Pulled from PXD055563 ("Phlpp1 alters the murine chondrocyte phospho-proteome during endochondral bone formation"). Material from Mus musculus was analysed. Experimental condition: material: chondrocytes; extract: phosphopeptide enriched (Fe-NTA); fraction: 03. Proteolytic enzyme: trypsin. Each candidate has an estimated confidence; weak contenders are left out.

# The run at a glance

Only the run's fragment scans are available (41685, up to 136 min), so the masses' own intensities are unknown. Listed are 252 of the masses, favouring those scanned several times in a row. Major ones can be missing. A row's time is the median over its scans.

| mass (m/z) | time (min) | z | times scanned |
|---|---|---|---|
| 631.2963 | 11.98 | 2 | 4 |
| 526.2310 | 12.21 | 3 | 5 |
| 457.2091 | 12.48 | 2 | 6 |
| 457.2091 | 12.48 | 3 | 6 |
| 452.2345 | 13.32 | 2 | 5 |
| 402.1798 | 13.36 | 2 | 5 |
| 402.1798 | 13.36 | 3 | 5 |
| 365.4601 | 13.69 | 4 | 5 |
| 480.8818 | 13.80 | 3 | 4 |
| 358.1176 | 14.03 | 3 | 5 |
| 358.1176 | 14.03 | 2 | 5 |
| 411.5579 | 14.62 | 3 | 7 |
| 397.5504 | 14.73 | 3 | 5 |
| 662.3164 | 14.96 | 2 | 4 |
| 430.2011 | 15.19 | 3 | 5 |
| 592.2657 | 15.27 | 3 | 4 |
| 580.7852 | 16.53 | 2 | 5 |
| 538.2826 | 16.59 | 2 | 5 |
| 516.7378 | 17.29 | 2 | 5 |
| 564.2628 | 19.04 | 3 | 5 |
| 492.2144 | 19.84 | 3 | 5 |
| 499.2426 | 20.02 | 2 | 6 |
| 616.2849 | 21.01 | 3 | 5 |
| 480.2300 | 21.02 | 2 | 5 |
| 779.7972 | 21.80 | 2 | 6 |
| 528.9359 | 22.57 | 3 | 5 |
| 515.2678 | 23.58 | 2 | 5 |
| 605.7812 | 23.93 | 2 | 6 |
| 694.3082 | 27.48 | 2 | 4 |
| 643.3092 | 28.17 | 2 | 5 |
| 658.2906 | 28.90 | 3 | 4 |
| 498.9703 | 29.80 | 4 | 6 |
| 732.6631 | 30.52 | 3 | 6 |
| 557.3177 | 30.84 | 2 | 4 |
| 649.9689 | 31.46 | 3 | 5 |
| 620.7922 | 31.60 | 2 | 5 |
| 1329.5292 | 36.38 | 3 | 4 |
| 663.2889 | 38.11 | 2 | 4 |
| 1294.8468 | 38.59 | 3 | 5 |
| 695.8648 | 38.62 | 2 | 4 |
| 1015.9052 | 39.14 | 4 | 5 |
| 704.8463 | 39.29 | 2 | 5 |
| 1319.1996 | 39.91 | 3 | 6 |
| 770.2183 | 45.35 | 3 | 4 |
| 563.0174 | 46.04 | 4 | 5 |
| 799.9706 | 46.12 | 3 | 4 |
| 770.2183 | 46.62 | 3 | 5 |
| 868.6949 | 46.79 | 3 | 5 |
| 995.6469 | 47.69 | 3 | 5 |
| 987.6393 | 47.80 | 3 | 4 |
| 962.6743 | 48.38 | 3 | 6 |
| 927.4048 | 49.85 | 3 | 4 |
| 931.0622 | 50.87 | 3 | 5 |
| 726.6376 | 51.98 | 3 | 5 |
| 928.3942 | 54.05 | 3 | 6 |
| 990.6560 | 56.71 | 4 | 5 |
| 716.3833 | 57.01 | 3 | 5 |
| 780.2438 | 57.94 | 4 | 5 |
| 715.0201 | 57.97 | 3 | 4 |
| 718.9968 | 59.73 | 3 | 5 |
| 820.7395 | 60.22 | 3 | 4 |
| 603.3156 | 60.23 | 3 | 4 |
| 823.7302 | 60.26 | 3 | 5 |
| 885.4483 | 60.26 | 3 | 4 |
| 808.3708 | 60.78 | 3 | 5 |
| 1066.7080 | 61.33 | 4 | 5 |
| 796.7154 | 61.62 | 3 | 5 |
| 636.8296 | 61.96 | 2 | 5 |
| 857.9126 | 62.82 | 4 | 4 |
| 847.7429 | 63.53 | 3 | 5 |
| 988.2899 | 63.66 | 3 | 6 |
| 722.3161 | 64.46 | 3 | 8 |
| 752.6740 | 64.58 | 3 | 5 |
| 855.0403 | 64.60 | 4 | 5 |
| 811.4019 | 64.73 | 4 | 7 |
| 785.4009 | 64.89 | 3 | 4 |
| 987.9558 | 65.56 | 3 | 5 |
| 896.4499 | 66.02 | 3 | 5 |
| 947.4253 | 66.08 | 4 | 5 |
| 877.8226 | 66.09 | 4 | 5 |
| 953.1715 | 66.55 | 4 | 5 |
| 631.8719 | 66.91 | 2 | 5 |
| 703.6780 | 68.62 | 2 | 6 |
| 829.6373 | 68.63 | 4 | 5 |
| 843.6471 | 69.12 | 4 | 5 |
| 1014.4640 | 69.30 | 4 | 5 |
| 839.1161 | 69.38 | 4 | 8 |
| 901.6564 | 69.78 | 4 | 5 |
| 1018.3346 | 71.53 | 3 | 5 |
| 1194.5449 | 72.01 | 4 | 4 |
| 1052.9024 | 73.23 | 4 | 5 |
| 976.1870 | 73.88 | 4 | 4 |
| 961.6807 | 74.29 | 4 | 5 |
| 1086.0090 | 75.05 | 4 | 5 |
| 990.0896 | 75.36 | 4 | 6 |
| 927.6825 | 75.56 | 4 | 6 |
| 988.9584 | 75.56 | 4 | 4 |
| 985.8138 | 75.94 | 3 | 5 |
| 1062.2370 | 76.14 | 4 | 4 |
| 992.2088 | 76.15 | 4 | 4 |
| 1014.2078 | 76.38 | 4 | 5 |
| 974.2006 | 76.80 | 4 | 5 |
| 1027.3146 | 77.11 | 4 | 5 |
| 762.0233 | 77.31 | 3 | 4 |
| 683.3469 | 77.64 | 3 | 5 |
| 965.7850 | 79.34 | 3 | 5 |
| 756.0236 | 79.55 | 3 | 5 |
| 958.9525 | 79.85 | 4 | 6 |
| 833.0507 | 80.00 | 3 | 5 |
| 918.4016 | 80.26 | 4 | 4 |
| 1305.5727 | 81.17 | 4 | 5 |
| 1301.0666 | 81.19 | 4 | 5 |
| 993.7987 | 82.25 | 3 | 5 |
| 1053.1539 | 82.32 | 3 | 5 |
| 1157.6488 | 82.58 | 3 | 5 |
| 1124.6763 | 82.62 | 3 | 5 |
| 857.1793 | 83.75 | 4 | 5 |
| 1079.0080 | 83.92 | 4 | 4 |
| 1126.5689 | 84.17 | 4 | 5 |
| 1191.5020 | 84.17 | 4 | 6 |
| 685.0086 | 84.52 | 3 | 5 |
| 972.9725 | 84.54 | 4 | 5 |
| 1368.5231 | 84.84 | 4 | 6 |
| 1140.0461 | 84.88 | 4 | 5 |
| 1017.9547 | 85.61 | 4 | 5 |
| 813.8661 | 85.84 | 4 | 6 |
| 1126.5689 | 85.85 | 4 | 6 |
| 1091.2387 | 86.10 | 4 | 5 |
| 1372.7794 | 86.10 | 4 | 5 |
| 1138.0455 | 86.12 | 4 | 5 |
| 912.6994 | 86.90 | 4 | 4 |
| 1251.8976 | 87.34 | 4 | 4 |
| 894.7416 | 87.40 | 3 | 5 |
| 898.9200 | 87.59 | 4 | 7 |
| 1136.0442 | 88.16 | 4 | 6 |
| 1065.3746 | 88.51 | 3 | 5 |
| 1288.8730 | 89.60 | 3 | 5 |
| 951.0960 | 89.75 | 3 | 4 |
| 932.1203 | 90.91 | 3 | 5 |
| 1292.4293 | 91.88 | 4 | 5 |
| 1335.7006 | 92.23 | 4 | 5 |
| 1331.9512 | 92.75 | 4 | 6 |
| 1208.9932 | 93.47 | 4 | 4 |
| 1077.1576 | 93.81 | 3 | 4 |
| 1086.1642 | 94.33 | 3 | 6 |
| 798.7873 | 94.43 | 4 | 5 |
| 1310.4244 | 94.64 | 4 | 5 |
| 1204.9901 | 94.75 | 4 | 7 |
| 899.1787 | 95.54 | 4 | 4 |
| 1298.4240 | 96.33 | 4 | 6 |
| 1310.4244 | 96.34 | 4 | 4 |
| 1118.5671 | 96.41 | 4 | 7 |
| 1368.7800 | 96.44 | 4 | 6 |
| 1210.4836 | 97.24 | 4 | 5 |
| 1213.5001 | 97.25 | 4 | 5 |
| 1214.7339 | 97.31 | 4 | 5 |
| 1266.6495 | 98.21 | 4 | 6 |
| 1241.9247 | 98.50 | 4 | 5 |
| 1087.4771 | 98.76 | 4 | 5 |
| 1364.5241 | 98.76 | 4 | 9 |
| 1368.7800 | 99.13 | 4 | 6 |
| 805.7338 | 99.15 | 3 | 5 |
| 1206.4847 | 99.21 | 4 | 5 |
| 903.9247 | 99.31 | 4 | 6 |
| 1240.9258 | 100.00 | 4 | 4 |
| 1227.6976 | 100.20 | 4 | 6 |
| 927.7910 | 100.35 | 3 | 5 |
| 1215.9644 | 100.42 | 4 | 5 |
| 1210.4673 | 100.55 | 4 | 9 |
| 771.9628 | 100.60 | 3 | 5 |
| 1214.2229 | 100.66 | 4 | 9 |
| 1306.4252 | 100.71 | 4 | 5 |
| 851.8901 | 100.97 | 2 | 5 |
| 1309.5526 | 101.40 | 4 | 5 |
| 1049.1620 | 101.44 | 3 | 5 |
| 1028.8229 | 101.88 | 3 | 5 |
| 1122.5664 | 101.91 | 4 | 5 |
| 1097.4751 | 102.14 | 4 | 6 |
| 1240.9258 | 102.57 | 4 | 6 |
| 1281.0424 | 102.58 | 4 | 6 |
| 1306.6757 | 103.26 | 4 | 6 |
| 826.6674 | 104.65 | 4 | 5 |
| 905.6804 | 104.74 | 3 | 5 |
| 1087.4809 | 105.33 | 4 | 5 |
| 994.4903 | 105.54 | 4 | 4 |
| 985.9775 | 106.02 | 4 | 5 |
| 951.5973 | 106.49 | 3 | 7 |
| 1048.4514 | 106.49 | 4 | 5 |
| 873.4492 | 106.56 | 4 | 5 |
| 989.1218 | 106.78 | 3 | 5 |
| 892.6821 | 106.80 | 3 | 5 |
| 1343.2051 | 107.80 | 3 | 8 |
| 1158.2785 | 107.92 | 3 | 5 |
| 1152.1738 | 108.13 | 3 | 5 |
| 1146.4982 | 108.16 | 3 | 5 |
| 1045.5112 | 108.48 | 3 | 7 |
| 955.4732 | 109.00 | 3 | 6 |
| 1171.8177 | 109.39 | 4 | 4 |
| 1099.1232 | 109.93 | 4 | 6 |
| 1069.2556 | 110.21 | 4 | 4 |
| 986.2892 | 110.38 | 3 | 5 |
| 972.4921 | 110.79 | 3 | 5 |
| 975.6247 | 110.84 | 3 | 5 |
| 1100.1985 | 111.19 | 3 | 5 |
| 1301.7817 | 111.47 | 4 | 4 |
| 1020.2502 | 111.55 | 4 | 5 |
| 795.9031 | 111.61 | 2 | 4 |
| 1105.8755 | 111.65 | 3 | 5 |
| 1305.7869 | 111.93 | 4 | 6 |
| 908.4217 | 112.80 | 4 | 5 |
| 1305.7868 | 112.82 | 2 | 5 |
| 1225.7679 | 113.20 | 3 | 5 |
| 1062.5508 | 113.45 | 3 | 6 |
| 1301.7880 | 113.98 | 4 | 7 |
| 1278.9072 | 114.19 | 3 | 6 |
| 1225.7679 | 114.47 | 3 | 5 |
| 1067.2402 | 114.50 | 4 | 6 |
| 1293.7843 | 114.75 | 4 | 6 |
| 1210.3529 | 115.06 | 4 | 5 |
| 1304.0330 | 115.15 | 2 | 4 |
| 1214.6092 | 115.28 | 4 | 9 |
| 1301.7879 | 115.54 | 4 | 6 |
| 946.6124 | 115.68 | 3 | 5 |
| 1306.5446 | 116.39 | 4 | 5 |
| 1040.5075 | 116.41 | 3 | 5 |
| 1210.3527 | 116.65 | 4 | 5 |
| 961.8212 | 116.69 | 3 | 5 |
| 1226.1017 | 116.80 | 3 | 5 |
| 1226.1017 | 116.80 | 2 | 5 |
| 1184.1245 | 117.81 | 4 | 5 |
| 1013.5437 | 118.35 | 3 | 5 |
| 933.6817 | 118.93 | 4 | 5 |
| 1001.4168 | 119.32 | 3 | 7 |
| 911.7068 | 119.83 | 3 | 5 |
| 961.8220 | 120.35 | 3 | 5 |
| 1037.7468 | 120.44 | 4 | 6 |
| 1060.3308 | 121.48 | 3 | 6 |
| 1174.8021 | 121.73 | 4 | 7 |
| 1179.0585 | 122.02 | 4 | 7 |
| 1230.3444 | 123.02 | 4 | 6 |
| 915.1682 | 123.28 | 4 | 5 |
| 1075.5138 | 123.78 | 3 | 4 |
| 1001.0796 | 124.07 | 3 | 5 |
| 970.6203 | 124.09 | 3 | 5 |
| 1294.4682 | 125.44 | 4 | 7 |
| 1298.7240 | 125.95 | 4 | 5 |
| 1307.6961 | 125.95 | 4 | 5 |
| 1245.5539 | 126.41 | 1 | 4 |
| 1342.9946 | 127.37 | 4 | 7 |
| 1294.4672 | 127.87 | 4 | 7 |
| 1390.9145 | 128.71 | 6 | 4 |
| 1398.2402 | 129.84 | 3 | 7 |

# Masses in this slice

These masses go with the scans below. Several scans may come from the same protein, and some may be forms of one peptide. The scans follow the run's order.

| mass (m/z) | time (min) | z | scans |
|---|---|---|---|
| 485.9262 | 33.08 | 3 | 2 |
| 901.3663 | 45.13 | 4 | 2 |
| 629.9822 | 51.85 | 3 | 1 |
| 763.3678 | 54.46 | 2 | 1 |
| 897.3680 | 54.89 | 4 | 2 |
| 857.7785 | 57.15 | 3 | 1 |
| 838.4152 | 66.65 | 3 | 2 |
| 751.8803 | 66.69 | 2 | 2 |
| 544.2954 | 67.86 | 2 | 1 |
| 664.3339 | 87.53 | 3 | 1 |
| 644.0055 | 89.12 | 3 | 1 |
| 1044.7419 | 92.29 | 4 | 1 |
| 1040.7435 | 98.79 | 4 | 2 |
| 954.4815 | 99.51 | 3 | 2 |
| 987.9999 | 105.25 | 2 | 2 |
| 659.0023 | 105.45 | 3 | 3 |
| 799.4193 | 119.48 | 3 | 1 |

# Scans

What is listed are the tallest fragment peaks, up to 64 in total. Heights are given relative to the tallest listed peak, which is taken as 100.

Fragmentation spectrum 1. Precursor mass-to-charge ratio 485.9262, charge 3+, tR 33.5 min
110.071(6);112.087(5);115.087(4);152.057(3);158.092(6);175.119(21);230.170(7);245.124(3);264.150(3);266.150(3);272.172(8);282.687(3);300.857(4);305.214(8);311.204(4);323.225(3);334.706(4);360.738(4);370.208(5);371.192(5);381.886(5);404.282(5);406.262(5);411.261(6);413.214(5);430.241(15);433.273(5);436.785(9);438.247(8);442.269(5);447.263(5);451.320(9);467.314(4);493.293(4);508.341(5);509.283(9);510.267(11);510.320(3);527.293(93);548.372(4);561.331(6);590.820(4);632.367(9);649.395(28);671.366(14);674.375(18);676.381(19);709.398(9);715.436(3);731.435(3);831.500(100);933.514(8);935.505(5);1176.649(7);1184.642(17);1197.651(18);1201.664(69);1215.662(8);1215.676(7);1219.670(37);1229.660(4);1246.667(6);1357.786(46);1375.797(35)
Best hit: [+304.2071]-TSRVT[+79.9663]PPASR
Estimated probability: 0.99
Protein: Coiled-coil-helix-coiled-coil-helix domain-containing protein 2 (Chchd2, Q9D1L0)
Labelled peaks:
mz,ion
831.500,b_5-98
527.293,y_5
649.395,b_3
175.119,y_1
430.241,y_4
510.267,y_5-17
632.367,b_3-17
509.283,y_5-18
709.398,y_7-98
305.214,tag ion
158.092,y_1-17
112.087,imm R-17
406.262,b_1
413.214,y_4-17
493.293,b_2
245.124,y_2-17
266.150,internal PPA
264.150,y_5^2+
731.435,b_4-17

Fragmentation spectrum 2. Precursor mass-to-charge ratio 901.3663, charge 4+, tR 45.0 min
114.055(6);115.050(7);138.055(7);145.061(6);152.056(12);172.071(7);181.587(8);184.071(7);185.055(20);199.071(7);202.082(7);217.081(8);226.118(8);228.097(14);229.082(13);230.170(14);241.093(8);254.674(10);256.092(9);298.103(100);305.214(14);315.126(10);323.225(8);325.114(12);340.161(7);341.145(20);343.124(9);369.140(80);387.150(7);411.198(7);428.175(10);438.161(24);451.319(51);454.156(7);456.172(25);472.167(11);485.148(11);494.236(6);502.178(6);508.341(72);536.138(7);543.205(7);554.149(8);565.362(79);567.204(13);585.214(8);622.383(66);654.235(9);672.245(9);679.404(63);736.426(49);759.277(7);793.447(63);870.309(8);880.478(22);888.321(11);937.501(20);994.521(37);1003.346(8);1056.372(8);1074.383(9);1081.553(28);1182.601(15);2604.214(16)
Best hit: [+42.0106]-ADS[+79.9663]ASESDTDAAGGGPAAM[+15.9949]QSSC[+57.0215]SATSGGSGGGGGGK[+304.2071]
Estimated probability: 0.80
Also possible: [+42.0106]-ADSAS[+79.9663]ESDTDAAGGGPAAM[+15.9949]QSSC[+57.0215]SATSGGSGGGGGGK[+304.2071] (confidence 0.15)
The doubt is over which residue is modified.
Protein: Coiled-coil domain-containing protein 6 (Ccdc6, D3YZP9)
Labelled peaks, assuming the first:
mz,ion
298.103,b_3-98
369.140,b_4-98
565.362,y_3
508.341,y_2
622.383,y_4
793.447,y_7
679.404,y_5
451.319,y_1
736.426,y_6
994.521,y_10
1081.553,y_11
456.172,b_5-98
880.478,y_8
937.501,y_9
1182.601,y_12
305.214,tag ion
229.082,b_2
888.321,b_9-98
254.674,y_2^2+
1074.383,b_11-98
672.245,b_7-98
1003.346,b_10-98
217.081,internal SE
585.214,b_6-98
554.149,b_5
226.118,internal GPA
172.071,internal GGG
184.071,internal SGG-18
115.050,internal GG
202.082,internal SGG
199.071,internal SE-18
536.138,b_5-18
145.061,internal SG
114.055,b_1

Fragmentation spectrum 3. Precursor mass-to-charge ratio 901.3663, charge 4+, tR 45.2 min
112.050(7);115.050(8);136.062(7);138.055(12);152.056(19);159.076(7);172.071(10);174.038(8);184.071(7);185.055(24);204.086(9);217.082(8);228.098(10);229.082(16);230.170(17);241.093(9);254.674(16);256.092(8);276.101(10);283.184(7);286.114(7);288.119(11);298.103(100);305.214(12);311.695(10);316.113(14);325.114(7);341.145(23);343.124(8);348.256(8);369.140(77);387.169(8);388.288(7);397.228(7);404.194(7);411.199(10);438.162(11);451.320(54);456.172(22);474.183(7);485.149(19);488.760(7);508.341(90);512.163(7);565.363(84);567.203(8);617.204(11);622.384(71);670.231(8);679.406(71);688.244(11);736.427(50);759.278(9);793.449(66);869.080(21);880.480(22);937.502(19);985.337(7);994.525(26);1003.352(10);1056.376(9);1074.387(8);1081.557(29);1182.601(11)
Best hit: [+42.0106]-ADSASES[+79.9663]DTDAAGGGPAAM[+15.9949]QSSC[+57.0215]SATSGGSGGGGGGK[+304.2071]
Estimated probability: 0.40
Also possible: [+42.0106]-ADSASESDT[+79.9663]DAAGGGPAAM[+15.9949]QSSC[+57.0215]SATSGGSGGGGGGK[+304.2071] (confidence 0.25); [+42.0106]-ADSASESDTDAAGGGPAAM[+15.9949]QS[+79.9663]SC[+57.0215]SATSGGSGGGGGGK[+304.2071] (confidence 0.10); [+42.0106]-ADSASESDTDAAGGGPAAM[+15.9949]QSS[+79.9663]C[+57.0215]SATSGGSGGGGGGK[+304.2071] (confidence 0.05)
The doubt is over which residue is modified.
Protein: Coiled-coil domain-containing protein 6 (Ccdc6, D3YZP9), if the peptide is right
Labelled peaks, assuming the first:
mz,ion
298.103,b_3-18
508.341,y_2
565.363,y_3
369.140,b_4-18
679.406,y_5
622.384,y_4
793.449,y_7
451.320,y_1
736.427,y_6
1081.557,y_11
994.525,y_10
880.480,y_8
456.172,b_5-18
937.502,y_9
254.674,y_2^2+
229.082,b_2
316.113,b_3
305.214,tag ion
288.119,a_3
1182.601,y_12
311.695,y_4^2+
172.071,internal GGG
1003.352,b_10-98
276.101,internal M[+15.9949]Q
1074.387,b_11-98
217.082,internal SE
115.050,internal GG
387.169,internal PAAM[+15.9949]
283.184,y_3^2+
488.760,y_10-18^2+
474.183,b_5
159.076,internal SA
397.228,y_7^2+

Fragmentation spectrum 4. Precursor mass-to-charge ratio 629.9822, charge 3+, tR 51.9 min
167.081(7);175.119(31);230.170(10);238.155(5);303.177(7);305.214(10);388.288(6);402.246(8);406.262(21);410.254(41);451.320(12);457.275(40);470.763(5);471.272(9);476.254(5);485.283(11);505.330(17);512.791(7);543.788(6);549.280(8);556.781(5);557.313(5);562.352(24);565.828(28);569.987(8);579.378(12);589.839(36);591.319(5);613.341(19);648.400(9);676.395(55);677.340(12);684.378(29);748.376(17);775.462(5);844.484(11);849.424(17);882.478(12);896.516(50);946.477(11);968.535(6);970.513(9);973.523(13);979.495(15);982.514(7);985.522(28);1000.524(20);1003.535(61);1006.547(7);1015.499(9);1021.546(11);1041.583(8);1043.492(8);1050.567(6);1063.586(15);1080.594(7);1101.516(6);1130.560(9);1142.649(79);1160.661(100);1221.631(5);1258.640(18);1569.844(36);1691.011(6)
Best hit: [+304.2071]-TVGNVS[+79.9663]PTAQM[+15.9949]VQR
Estimated probability: 0.99
Protein: RNA-binding protein 7 (Rbm7, Q9CQT2)
Labelled peaks:
mz,ion
676.395,b_4
175.119,y_1
684.378,y_6-64
562.352,b_3
406.262,b_1
613.341,y_5-64
748.376,y_6
849.424,y_7
505.330,b_2
677.340,y_5
882.478,y_8-64
485.283,y_4-64
844.484,b_6-98
946.477,y_8
305.214,tag ion
1015.499,y_9-98
648.400,a_4
402.246,y_3
549.280,y_4
303.177,y_2
775.462,b_5

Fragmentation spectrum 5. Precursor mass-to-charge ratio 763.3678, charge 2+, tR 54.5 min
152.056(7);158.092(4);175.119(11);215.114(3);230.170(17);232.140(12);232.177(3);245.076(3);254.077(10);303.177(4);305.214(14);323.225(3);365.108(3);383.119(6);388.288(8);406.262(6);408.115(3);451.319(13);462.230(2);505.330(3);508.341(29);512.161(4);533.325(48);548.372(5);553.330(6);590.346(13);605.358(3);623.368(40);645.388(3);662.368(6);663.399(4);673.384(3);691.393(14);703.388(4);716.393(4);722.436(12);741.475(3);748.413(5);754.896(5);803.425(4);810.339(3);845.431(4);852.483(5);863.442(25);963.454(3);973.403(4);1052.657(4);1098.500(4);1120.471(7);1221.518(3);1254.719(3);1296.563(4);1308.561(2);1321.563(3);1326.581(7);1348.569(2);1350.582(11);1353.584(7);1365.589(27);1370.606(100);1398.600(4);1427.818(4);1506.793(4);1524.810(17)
Best hit: [+304.2071]-TFYSC[+57.0215]TTEGR
Estimated probability: 0.90
Protein: Fibronectin (Fn1, P11276)
Labelled peaks:
mz,ion
305.214,tag ion
232.140,y_2
175.119,y_1
1120.471,y_9
406.262,b_1
553.330,b_2
803.425,b_4
716.393,b_3
973.403,y_8
158.092,y_1-17
810.339,y_7
963.454,b_5
215.114,y_2-17
462.230,y_4

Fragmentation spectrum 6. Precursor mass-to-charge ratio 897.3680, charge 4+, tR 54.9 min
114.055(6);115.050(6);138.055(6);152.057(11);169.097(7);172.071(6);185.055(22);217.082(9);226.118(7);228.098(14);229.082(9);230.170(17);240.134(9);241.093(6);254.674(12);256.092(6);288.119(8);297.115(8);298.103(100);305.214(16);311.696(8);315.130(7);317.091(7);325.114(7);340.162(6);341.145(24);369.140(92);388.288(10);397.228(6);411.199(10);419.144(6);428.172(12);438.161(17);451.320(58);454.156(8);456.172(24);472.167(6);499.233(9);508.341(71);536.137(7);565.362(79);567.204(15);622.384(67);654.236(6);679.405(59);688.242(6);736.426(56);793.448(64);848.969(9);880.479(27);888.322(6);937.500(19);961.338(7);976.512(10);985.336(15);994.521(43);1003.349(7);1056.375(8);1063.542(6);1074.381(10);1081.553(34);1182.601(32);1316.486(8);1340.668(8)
Best hit: [+42.0106]-ADS[+79.9663]ASESDTDAAGGGPAAMQSSC[+57.0215]SATSGGSGGGGGGK[+304.2071]
Estimated probability: 0.95
Protein: Coiled-coil domain-containing protein 6 (Ccdc6, D3YZP9)
Labelled peaks:
mz,ion
298.103,b_3-98
369.140,b_4-98
565.362,y_3
508.341,y_2
622.384,y_4
793.448,y_7
679.405,y_5
451.320,y_1
736.426,y_6
994.521,y_10
1081.553,y_11
1182.601,y_12
880.479,y_8
456.172,b_5-98
937.500,y_9
305.214,tag ion
254.674,y_2^2+
1074.381,b_11-98
976.512,y_10-18
229.082,b_2
240.134,internal PAA
499.233,internal PAAMQ
217.082,internal SE
288.119,internal ASE
1340.668,y_14
311.696,y_4^2+
1316.486,b_15-98
169.097,internal PA
315.130,internal DAAG
226.118,internal GPA
1003.349,b_10-98
536.137,b_5-18
114.055,b_1
115.050,internal GG
888.322,b_9-98
397.228,y_7^2+
172.071,internal GGG
1063.542,y_11-18

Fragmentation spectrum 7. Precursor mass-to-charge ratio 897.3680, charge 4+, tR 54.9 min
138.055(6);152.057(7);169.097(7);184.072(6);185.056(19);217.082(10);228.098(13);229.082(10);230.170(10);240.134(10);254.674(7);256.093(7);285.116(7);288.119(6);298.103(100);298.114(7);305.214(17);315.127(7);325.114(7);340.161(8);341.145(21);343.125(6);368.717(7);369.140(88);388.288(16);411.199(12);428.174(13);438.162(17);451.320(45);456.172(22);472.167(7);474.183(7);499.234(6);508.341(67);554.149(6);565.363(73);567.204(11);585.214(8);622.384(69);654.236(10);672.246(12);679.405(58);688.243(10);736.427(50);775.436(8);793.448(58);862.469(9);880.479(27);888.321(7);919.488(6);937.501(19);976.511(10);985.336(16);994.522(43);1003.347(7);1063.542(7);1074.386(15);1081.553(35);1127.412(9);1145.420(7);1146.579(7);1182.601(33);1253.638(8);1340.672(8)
The same precursor as scan 6 and at about the same time. The peaks in common include that scan's y_6, y_7, y_8, y_9, y_10, y_11, y_12 and y_14.
Best hit: [+42.0106]-ADS[+79.9663]ASESDTDAAGGGPAAMQSSC[+57.0215]SATSGGSGGGGGGK[+304.2071]
Estimated probability: 0.85
Also possible: [+42.0106]-ADSASES[+79.9663]DTDAAGGGPAAMQSSC[+57.0215]SATSGGSGGGGGGK[+304.2071] (confidence 0.05)
The doubt is over which residue is modified.
Protein: Coiled-coil domain-containing protein 6 (Ccdc6, D3YZP9)
Labelled peaks, assuming the first:
mz,ion
298.103,b_3-98
369.140,b_4-98
565.363,y_3
622.384,y_4
508.341,y_2
679.405,y_5
793.448,y_7
736.427,y_6
451.320,y_1
994.522,y_10
1081.553,y_11
1182.601,y_12
880.479,y_8
456.172,b_5-98
937.501,y_9
305.214,tag ion
1074.386,b_11-98
672.246,b_7-98
976.511,y_10-18
229.082,b_2
217.082,internal SE
240.134,internal PAA
862.469,y_8-18
585.214,b_6-98
1340.672,y_14
1253.638,y_13
888.321,b_9-98
1063.542,y_11-18
1145.420,b_12-98
368.717,y_6^2+
254.674,y_2^2+
1003.347,b_10-98
169.097,internal PA
315.127,internal DAAG
499.234,internal PAAMQ
288.119,internal ASE
554.149,b_5
919.488,y_9-18

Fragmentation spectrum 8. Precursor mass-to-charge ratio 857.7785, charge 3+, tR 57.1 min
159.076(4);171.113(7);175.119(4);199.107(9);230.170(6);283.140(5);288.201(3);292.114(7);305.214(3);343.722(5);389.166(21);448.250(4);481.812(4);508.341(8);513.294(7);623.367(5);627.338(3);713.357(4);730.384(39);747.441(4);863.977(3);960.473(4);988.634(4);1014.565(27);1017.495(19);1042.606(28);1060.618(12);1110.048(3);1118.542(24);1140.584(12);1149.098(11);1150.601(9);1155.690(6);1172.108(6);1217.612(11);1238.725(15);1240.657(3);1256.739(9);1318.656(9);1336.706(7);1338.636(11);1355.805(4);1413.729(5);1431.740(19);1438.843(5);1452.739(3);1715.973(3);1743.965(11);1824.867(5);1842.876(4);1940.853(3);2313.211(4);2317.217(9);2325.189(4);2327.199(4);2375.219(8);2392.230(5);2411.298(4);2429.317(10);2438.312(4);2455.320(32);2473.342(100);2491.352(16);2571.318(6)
Best hit: [+304.2071]-RRS[+79.9663]IQDLTVTGTEPGQVSSR
Estimated probability: 0.99
Protein: Mitogen-activated protein kinase kinase kinase 7 (Map3k7, Q62073)
Labelled peaks:
mz,ion
730.384,y_7
1042.606,b_6-98
1118.542,y_11
389.166,internal TGTE
1431.740,y_14
1017.495,y_10
1140.584,b_6
1217.612,y_12
1743.965,b_13-98
1256.739,b_8-98
1318.656,y_13
1336.706,b_8-18
1155.690,b_7-98
2571.318,precursor
283.140,internal PGQ
343.722,b_3-98^2+
1413.729,y_14-18
1355.805,b_9-98
713.357,y_7-17
960.473,y_9
175.119,y_1
448.250,y_4
627.338,b_7^2+
305.214,tag ion

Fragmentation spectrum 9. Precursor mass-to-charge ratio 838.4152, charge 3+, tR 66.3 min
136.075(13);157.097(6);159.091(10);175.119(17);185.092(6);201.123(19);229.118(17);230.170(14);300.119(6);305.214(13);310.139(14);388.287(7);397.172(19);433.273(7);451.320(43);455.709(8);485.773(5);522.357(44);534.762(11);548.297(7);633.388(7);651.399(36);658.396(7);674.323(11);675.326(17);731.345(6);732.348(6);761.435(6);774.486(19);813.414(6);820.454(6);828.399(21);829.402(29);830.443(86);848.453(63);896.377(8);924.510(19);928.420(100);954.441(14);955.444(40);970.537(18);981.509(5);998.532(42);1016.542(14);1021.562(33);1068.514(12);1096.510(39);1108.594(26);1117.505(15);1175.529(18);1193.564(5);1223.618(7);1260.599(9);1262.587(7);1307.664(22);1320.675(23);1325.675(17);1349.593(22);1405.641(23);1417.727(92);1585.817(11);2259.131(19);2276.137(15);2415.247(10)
Best hit: [+304.2071]-QRS[+79.9663]GDPAPPDSPSWEAK[+304.2071]
Estimated probability: 0.99
Protein: Splicing factor, arginine/serine-rich 19 (Scaf1, Q5U4C3)
Labelled peaks:
mz,ion
928.420,b_5
1417.727,y_10
830.443,b_5-98
522.357,y_2
451.320,y_1
998.532,b_7-98
1096.510,b_7
651.399,y_3
1021.562,y_6
1108.594,y_7
1405.641,b_10
1320.675,y_9
1307.664,b_10-98
924.510,y_5
397.172,internal PPDS
310.139,internal PPD
305.214,tag ion
1068.514,a_7
1585.817,y_12
159.091,imm W
455.709,b_5-18^2+
1223.618,y_8
633.388,y_3-18
658.396,b_3-98
433.273,b_1
548.297,b_8-98^2+
300.119,internal PDS
820.454,y_4-17
185.092,internal SP
157.097,internal SP-28
1193.564,b_8

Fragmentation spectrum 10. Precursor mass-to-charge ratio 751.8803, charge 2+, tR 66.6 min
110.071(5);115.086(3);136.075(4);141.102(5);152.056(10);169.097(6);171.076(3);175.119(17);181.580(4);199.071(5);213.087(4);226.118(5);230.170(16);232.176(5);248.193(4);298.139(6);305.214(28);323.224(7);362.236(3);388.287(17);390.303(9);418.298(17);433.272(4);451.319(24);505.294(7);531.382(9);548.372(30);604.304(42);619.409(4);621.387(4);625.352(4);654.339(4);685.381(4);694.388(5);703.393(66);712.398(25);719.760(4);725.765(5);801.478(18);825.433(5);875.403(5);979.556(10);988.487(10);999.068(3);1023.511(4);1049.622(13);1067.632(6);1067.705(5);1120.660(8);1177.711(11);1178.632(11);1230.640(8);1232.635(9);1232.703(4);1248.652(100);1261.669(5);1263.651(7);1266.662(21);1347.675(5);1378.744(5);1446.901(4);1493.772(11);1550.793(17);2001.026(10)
Best hit: [+304.2071]-LLGSGS[+79.9663]PSSSAR
Estimated probability: 0.75
Also possible: [+304.2071]-LLGS[+79.9663]GSPSSSAR (confidence 0.15)
The doubt is over which residue is modified.
Protein: Peripherin (Prph, P15331)
Labelled peaks, assuming the first:
mz,ion
604.304,y_6
305.214,tag ion
801.478,b_6-98
175.119,y_1
418.298,b_1
390.303,a_1
531.382,b_2

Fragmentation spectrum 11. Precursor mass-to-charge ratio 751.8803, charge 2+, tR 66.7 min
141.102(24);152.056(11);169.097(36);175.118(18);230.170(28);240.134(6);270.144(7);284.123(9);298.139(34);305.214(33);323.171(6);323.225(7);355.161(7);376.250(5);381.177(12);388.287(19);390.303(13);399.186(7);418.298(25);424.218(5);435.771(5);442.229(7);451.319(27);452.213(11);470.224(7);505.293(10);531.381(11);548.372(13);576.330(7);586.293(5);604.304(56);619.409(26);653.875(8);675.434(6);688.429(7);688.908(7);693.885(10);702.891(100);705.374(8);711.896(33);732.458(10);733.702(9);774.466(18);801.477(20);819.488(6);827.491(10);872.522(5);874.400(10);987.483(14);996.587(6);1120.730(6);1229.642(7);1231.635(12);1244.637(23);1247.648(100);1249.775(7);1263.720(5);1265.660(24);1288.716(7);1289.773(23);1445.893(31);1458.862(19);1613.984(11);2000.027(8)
Best hit: [+304.2071]-LLGSGS[+79.9663]PSSSAR
Estimated probability: 0.85
Protein: Peripherin (Prph, P15331)
Labelled peaks:
mz,ion
702.891,precursor-98^2+
604.304,y_6
305.214,tag ion
418.298,b_1
801.477,b_6-98
175.118,y_1
987.483,y_11-98
390.303,a_1
531.381,b_2
874.400,y_10-98
732.458,b_5
675.434,b_4
586.293,y_6-18

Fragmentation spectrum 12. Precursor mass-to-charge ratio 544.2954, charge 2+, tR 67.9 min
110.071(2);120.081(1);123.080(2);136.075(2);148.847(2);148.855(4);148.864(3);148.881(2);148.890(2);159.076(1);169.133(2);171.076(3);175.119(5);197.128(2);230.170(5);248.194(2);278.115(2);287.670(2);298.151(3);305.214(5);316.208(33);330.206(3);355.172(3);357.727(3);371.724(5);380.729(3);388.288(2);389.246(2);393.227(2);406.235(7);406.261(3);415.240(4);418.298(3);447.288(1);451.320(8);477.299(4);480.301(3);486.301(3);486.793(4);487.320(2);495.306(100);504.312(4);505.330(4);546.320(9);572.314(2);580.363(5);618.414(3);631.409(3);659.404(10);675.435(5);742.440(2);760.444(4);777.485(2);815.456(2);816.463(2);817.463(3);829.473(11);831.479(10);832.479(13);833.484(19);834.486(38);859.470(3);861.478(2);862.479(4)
Best hit: [+304.2071]-LSLGAS[+79.9663]R
Estimated probability: 0.95
Protein: Mitogen-activated protein kinase kinase kinase 7 (Map3k7, Q62073) (or a close relative)
Labelled peaks:
mz,ion
495.306,precursor-98^2+
305.214,tag ion
175.119,y_1
675.435,b_4
505.330,b_2
418.298,b_1
618.414,b_3
572.314,y_6-98
487.320,b_2-18

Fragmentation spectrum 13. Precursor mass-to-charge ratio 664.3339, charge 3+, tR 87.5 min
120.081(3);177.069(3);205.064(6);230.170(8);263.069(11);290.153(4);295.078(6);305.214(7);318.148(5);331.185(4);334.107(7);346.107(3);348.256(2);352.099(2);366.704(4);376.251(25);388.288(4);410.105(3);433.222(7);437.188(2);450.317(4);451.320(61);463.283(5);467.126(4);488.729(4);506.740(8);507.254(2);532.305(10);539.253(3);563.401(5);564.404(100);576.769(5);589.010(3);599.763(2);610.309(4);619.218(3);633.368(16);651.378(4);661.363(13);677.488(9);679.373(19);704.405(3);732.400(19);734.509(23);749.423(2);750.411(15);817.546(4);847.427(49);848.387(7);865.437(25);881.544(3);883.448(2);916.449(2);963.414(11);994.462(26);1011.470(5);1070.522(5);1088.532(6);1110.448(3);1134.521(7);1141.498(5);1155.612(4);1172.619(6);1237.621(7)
Best hit: [+304.2071]-ASS[+79.9663]FADM[+15.9949]M[+15.9949]GILK[+304.2071]
Estimated probability: 0.98
Protein: Mitochondrial fission regulator 1-like (Mtfr1l, Q9CWE0)
Labelled peaks:
mz,ion
564.404,y_2
451.320,y_1
376.251,b_1
865.437,b_6-98
734.509,y_4
679.373,b_4-98
750.411,b_5-98
263.069,internal DM[+15.9949]
963.414,b_6
532.305,b_3-98
677.488,y_3
305.214,tag ion
334.107,internal ADM[+15.9949]
848.387,b_5
205.064,internal M[+15.9949]G
295.078,internal M[+15.9949]M[+15.9949]
463.283,b_2
318.148,internal M[+15.9949]GI
817.546,y_5-64
467.126,internal DM[+15.9949]M[+15.9949]G
539.253,y_11^3+
410.105,internal DM[+15.9949]M[+15.9949]
881.544,y_5
120.081,imm F
177.069,internal M[+15.9949]G-28
1110.448,b_7
348.256,a_1
352.099,internal M[+15.9949]M[+15.9949]G

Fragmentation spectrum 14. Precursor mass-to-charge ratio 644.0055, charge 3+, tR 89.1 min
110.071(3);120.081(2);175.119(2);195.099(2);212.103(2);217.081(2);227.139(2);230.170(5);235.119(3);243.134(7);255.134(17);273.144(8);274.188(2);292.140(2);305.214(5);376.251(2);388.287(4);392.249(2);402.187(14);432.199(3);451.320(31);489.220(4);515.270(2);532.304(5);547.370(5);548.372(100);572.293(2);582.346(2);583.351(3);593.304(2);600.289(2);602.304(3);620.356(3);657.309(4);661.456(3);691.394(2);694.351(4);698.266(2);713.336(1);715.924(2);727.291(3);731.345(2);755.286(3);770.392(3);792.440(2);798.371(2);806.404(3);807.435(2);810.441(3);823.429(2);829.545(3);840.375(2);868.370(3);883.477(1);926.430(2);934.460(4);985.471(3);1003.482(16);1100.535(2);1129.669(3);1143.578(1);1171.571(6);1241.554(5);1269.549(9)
Best hit: [+304.2071]-VTDATETTITISW[+31.9898]R
Estimated probability: 0.40
Protein: Fibronectin (Fn1, P11276), if the peptide is right
Labelled peaks:
mz,ion
305.214,tag ion
694.351,y_5
620.356,b_3
691.394,b_4
792.440,b_5
807.435,y_6
175.119,y_1
593.304,y_4

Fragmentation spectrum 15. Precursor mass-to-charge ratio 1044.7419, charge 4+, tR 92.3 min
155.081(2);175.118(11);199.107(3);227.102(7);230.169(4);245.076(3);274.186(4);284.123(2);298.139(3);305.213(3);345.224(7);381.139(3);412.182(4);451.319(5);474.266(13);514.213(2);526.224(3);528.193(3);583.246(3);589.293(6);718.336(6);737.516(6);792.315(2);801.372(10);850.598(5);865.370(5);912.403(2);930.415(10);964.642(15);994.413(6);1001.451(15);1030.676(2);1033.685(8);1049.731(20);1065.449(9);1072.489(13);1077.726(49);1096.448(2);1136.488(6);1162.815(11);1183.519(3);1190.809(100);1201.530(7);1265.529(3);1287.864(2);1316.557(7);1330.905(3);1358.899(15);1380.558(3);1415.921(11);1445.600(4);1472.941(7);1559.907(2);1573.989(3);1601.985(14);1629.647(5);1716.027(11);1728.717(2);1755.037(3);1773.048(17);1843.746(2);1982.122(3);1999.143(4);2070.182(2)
Best hit: [+304.2071]-K[+304.2071]LGGLLPAGGENGPEATDVS[+79.9663]DEDEAAEM[+15.9949]EDEAVR
Estimated probability: 0.65
Also possible: [+304.2071]-K[+304.2071]LGGLLPAGGENGPEAT[+79.9663]DVSDEDEAAEM[+15.9949]EDEAVR (confidence 0.35)
The doubt is over which residue is modified.
Protein: 1-phosphatidylinositol 4,5-bisphosphate phosphodiesterase delta-1 (Plcd1, Q8R3B1)
Labelled peaks, assuming the first:
mz,ion
1190.809,b_6
1077.726,b_5
1049.731,a_5
1773.048,b_13
1358.899,b_8
1001.451,y_9-64
964.642,b_4
1601.985,b_11
474.266,y_4
1072.489,y_10-64
175.118,y_1
1162.815,a_6
1716.027,b_12
1415.921,b_9
930.415,y_8-64
801.372,y_7-64
1065.449,y_9
345.224,y_3
1472.941,b_10
1316.557,y_12-64
227.102,internal PE
1201.530,y_11-64
737.516,b_1
994.413,y_8
718.336,y_6
589.293,y_5
1136.488,y_10
850.598,b_2
865.370,y_7
412.182,internal PAGGE
1445.600,y_13-64
1999.143,b_15
274.186,y_2
298.139,internal PEA
245.076,internal DE
1380.558,y_12
1265.529,y_11
1755.037,b_13-18
1982.122,b_15-17
1330.905,a_8
305.213,tag ion
526.224,internal PAGGEN
1573.989,a_11
199.107,internal PE-28
284.123,internal GPE
1287.864,b_7
2070.182,b_16
155.081,internal GP
514.213,internal PEATD

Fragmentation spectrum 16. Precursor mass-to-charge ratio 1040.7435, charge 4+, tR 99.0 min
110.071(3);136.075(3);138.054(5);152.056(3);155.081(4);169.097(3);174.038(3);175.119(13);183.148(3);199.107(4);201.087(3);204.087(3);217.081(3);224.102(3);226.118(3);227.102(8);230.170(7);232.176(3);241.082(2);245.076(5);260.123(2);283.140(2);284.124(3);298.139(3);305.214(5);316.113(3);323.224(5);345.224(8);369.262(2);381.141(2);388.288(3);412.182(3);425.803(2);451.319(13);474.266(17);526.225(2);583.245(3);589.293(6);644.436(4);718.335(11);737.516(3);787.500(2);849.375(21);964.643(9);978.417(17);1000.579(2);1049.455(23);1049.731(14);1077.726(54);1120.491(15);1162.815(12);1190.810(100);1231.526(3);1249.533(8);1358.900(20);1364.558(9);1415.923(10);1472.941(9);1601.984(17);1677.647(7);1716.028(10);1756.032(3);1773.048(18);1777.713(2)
Best hit: [+304.2071]-K[+304.2071]LGGLLPAGGENGPEATDVS[+79.9663]DEDEAAEMEDEAVR
Estimated probability: 0.85
Also possible: [+304.2071]-K[+304.2071]LGGLLPAGGENGPEAT[+79.9663]DVSDEDEAAEMEDEAVR (confidence 0.10)
The doubt is over which residue is modified.
Protein: 1-phosphatidylinositol 4,5-bisphosphate phosphodiesterase delta-1 (Plcd1, Q8R3B1)
Labelled peaks, assuming the first:
mz,ion
1190.810,b_6
1077.726,b_5
1049.455,y_9
849.375,y_7
1358.900,b_8
1773.048,b_13
978.417,y_8
474.266,y_4
1601.984,b_11
1120.491,y_10
1049.731,a_5
175.119,y_1
1162.815,a_6
718.335,y_6
1716.028,b_12
1415.923,b_9
1364.558,y_12
964.643,b_4
1472.941,b_10
1249.533,y_11
227.102,internal PE
345.224,y_3
1677.647,y_15-98
589.293,y_5
305.214,tag ion
245.076,internal DE
199.107,internal PE-28
155.081,internal GP
644.436,b_7^2+
316.113,internal DEA
201.087,internal EA
1231.526,y_11-18
1756.032,b_13-17
284.124,internal GPE
217.081,internal TD
226.118,internal PAG
737.516,b_1
412.182,internal PAGGE
169.097,internal PA
298.139,internal PEA
283.140,internal PAGG
369.262,b_1^2+
425.803,b_2^2+
526.225,internal PAGGEN

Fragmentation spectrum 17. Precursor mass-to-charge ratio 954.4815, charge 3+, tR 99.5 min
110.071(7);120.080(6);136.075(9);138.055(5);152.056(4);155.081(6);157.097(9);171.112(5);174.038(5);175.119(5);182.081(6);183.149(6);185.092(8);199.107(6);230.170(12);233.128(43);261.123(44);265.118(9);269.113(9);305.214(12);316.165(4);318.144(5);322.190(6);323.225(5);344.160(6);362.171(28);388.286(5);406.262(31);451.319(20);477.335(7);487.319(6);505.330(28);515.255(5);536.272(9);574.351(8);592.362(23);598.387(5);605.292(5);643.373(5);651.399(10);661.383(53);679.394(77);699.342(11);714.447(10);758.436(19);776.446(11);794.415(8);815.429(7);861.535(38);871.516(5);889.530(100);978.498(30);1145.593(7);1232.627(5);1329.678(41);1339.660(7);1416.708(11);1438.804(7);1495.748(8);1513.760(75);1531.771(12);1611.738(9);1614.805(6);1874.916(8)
Best hit: [+304.2071]-TVSSPIPYTPSPSSSRPIS[+79.9663]PGLSY
Estimated probability: 0.90
Also possible: [+304.2071]-TVSSPIPYTPSPSSS[+79.9663]RPISPGLSY (confidence 0.05)
The doubt is over which residue is modified.
Protein: Coiled-coil domain-containing protein 6 (Ccdc6, D3YZP9)
Labelled peaks, assuming the first:
mz,ion
889.530,b_6
679.394,b_4
1513.760,y_15-98
661.383,b_4-18
261.123,internal PY
233.128,internal PY-28
1329.678,y_13-98
861.535,a_6
406.262,b_1
505.330,b_2
362.171,internal PYT
592.362,b_3
758.436,b_5-18
305.214,tag ion
1416.708,y_14-98
776.446,b_5
651.399,a_4
136.075,imm Y
157.097,internal SP-28
1611.738,y_15
536.272,y_5
265.118,internal YT
269.113,y_2
574.351,b_3-18
1874.916,y_18-98
185.092,internal SP
477.335,a_2
1145.593,y_11-98
815.429,y_8-98
155.081,internal PG
1614.805,y_16-98
182.081,y_1
199.107,internal TP
487.319,b_2-18
344.160,internal PYT-18
171.112,internal GL
605.292,y_6-98
515.255,internal PSSSR
871.516,b_6-18
1232.627,y_12-98

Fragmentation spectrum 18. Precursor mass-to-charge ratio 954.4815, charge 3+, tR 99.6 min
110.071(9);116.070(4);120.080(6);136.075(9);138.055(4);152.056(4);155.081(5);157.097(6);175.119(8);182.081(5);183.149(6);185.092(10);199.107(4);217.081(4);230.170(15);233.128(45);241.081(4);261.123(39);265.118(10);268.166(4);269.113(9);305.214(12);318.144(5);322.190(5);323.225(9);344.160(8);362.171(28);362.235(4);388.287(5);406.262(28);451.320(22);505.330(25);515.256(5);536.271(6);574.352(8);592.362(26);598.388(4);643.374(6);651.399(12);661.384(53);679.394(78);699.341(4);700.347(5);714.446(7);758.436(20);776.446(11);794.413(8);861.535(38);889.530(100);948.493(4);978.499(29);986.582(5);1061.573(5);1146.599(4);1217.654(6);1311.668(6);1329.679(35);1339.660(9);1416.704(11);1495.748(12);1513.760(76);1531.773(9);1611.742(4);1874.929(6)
Same precursor as scan 17 and at about the same time. Recurring here: that scan's b_3, b_4, b_5, b_6, y_1, y_2, y_5 and y_15.
Best hit: [+304.2071]-TVSSPIPYTPSPSSSRPIS[+79.9663]PGLSY
Estimated probability: 0.65
Also possible: [+304.2071]-TVSSPIPYTPSPSSS[+79.9663]RPISPGLSY (confidence 0.10); [+304.2071]-TVSSPIPYTPSPSS[+79.9663]SRPISPGLSY (confidence 0.10); [+304.2071]-TVSSPIPYTPSPS[+79.9663]SSRPISPGLSY (confidence 0.10)
The doubt is over which residue is modified.
Protein: Coiled-coil domain-containing protein 6 (Ccdc6, D3YZP9)
Labelled peaks, assuming the first:
mz,ion
889.530,b_6
679.394,b_4
1513.760,y_15-98
661.384,b_4-18
233.128,internal PY-28
261.123,internal PY
861.535,a_6
1329.679,y_13-98
362.171,internal PYT
406.262,b_1
592.362,b_3
505.330,b_2
758.436,b_5-18
651.399,a_4
305.214,tag ion
776.446,b_5
1416.704,y_14-98
185.092,internal SP
265.118,internal YT
136.075,imm Y
269.113,y_2
344.160,internal PYT-18
574.352,b_3-18
536.271,y_5
1874.929,y_18-98
157.097,internal SP-28
182.081,y_1
515.256,internal PSSSR
155.081,internal PG
986.582,b_7
199.107,internal TP
268.166,internal PGL
1611.742,y_15

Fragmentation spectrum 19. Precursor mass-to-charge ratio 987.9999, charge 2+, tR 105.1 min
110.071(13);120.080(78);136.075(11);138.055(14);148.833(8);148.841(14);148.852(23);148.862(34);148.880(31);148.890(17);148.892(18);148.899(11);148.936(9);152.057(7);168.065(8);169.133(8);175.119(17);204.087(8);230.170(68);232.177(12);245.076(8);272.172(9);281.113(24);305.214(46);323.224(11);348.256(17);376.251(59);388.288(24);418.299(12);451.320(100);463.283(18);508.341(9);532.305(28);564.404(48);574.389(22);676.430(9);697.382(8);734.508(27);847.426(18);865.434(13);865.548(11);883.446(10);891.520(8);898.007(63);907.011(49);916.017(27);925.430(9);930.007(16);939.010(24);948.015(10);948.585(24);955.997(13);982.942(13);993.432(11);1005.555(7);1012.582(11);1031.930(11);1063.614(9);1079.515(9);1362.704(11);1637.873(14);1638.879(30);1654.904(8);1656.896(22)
Compared with scan 13, the neutral mass is about 15.99 Da lighter. Shared peaks include that scan's b_1, b_2, y_1, y_2 and y_4. Shifted by that mass: scan 13's y_5 to 865.548.
Best hit: [+304.2071]-ASS[+79.9663]FADM[+15.9949]MGILK[+304.2071]
Estimated probability: 0.95
Protein: Mitochondrial fission regulator 1-like (Mtfr1l, Q9CWE0)
Labelled peaks:
mz,ion
451.320,y_1
120.080,imm F
376.251,b_1
564.404,y_2
305.214,tag ion
532.305,b_3-98
734.508,y_4
948.585,y_6-64
939.010,precursor-98^2+
463.283,b_2
348.256,a_1
955.997,precursor-64^2+
865.434,b_6-98
865.548,y_5
1012.582,y_6
1063.614,y_7-64

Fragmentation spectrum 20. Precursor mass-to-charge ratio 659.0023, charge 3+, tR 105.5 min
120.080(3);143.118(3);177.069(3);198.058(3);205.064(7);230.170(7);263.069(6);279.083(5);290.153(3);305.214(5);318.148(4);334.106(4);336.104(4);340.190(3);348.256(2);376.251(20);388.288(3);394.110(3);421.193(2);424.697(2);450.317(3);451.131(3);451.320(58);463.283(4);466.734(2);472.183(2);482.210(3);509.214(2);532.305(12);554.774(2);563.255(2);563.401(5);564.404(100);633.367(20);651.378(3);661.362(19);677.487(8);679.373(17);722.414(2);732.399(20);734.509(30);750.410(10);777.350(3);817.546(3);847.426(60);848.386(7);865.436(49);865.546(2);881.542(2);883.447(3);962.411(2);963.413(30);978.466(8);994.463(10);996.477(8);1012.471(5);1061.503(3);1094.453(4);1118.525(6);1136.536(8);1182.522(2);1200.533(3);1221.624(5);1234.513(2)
The same neutral mass as scan 19, in a different charge state and at about the same time. A modification may sit on another residue here, which would move the fragments between the two sites. The peaks in common include scan 19's b_1, b_2, y_1, y_2 and y_4.
Best hit: [+304.2071]-ASS[+79.9663]FADMM[+15.9949]GILK[+304.2071]
Estimated probability: 0.90
Also possible: [+304.2071]-ASS[+79.9663]FADM[+15.9949]MGILK[+304.2071] (confidence 0.05)
The doubt is over which residue is modified.
Protein: Mitochondrial fission regulator 1-like (Mtfr1l, Q9CWE0)
Labelled peaks, assuming the first:
mz,ion
564.404,y_2
451.320,y_1
865.436,b_6-98
734.509,y_4
963.413,b_6
376.251,b_1
679.373,b_4-98
532.305,b_3-98
750.410,b_5-98
996.477,b_7-98
677.487,y_3
205.064,internal M[+15.9949]G
848.386,b_5
279.083,internal MM[+15.9949]
305.214,tag ion
1094.453,b_7
318.148,internal M[+15.9949]GI
463.283,b_2
336.104,internal MM[+15.9949]G
120.080,imm F
1200.533,b_9-98
394.110,internal DMM[+15.9949]
177.069,internal M[+15.9949]G-28
451.131,internal DMM[+15.9949]G
817.546,y_5-64
777.350,b_4
1234.513,b_9-64
881.542,y_5
348.256,a_1

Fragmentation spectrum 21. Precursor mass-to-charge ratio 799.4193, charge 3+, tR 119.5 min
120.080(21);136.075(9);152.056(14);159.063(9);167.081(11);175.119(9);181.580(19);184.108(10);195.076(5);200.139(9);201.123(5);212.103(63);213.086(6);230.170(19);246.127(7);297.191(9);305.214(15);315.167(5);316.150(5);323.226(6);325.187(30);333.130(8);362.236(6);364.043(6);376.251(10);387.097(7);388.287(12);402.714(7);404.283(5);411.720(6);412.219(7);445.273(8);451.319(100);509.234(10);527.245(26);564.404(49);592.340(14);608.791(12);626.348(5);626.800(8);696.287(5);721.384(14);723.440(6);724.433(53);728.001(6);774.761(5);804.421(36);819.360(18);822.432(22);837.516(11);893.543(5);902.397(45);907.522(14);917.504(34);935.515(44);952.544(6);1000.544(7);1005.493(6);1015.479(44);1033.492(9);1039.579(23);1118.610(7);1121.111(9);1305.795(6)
Best hit: [+304.2071]-AS[+79.9663]FETLPNISDLC[+57.0215]LK[+304.2071]
Estimated probability: 0.99
Protein: Mitochondrial fission regulator 1-like (Mtfr1l, Q9CWE0)
Labelled peaks:
mz,ion
451.319,y_1
212.103,internal PN
724.433,y_3
564.404,y_2
902.397,b_5-18
1015.479,b_6-18
935.515,b_6-98
325.187,internal LPN
527.245,internal PNISD
1039.579,y_6
822.432,b_5-98
120.080,imm F
819.360,b_4
305.214,tag ion
721.384,b_4-98
592.340,b_3-98
837.516,y_4
376.251,b_1
184.108,internal PN-28
1033.492,b_6
445.273,b_2-98
412.219,internal PNIS
952.544,y_5
1005.493,a_6
316.150,internal ISD
201.123,internal IS
315.167,internal NIS

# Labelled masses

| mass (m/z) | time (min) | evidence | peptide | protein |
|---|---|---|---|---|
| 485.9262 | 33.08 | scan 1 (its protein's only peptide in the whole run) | [+304.2071]-TSRVT[+79.9663]PPASR | Chchd2 (rests on one peptide) |
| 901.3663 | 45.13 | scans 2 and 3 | [+42.0106]-ADS[+79.9663]ASESDTDAAGGGPAAM[+15.9949]QSSC[+57.0215]SATSGGSGGGGGGK[+304.2071] (site uncertain) | Ccdc6 |
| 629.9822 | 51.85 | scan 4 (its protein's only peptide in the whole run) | [+304.2071]-TVGNVS[+79.9663]PTAQM[+15.9949]VQR | Rbm7 (rests on one peptide) |
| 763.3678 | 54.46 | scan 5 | [+304.2071]-TFYSC[+57.0215]TTEGR | Fn1 |
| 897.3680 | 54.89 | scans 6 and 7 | [+42.0106]-ADS[+79.9663]ASESDTDAAGGGPAAMQSSC[+57.0215]SATSGGSGGGGGGK[+304.2071] | Ccdc6 |
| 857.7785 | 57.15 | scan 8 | [+304.2071]-RRS[+79.9663]IQDLTVTGTEPGQVSSR | Map3k7 |
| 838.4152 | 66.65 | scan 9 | [+304.2071]-QRS[+79.9663]GDPAPPDSPSWEAK[+304.2071] | Scaf1 |
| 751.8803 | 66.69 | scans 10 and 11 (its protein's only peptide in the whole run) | [+304.2071]-LLGSGS[+79.9663]PSSSAR | Prph (rests on one peptide) |
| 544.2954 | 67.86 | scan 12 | [+304.2071]-LSLGAS[+79.9663]R | Map3k7 (or a close relative) |
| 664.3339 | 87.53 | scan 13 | [+304.2071]-ASS[+79.9663]FADM[+15.9949]M[+15.9949]GILK[+304.2071] | Mtfr1l |
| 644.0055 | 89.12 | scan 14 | [+304.2071]-VTDATETTITISW[+31.9898]R (only a guess) | Fn1, if the peptide is right |
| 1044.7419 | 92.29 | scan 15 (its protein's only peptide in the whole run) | [+304.2071]-K[+304.2071]LGGLLPAGGENGPEATDVS[+79.9663]DEDEAAEM[+15.9949]EDEAVR (site uncertain) | Plcd1 (rests on one peptide) |
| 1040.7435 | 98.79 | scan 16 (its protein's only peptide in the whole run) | [+304.2071]-K[+304.2071]LGGLLPAGGENGPEATDVS[+79.9663]DEDEAAEMEDEAVR (site uncertain) | Plcd1 (rests on one peptide) |
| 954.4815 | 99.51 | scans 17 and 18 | [+304.2071]-TVSSPIPYTPSPSSSRPIS[+79.9663]PGLSY (site uncertain) | Ccdc6 |
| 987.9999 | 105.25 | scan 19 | [+304.2071]-ASS[+79.9663]FADM[+15.9949]MGILK[+304.2071] | Mtfr1l |
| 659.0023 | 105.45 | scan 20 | [+304.2071]-ASS[+79.9663]FADMM[+15.9949]GILK[+304.2071] (site uncertain) | Mtfr1l |
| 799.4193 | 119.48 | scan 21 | [+304.2071]-AS[+79.9663]FETLPNISDLC[+57.0215]LK[+304.2071] | Mtfr1l |

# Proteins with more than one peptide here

- Scans 2, 6, 7, 17 and 18: 2 peptides of Coiled-coil domain-containing protein 6 (Ccdc6, D3YZP9). These scans cover residues 2-38 and 342-365 of its 469 residues. Scan 3 may belong here too.
- Scans 8 and 12: 2 peptides of Mitogen-activated protein kinase kinase kinase 7 (Map3k7, Q62073). These scans cover residues 366-372 and 410-429 of its 579 residues. 1 of the peptides could also come from a close relative.
- Scans 13, 19, 20 and 21: 2 peptides of Mitochondrial fission regulator 1-like (Mtfr1l, Q9CWE0). These scans cover residues 37-51 and 233-244 of its 289 residues.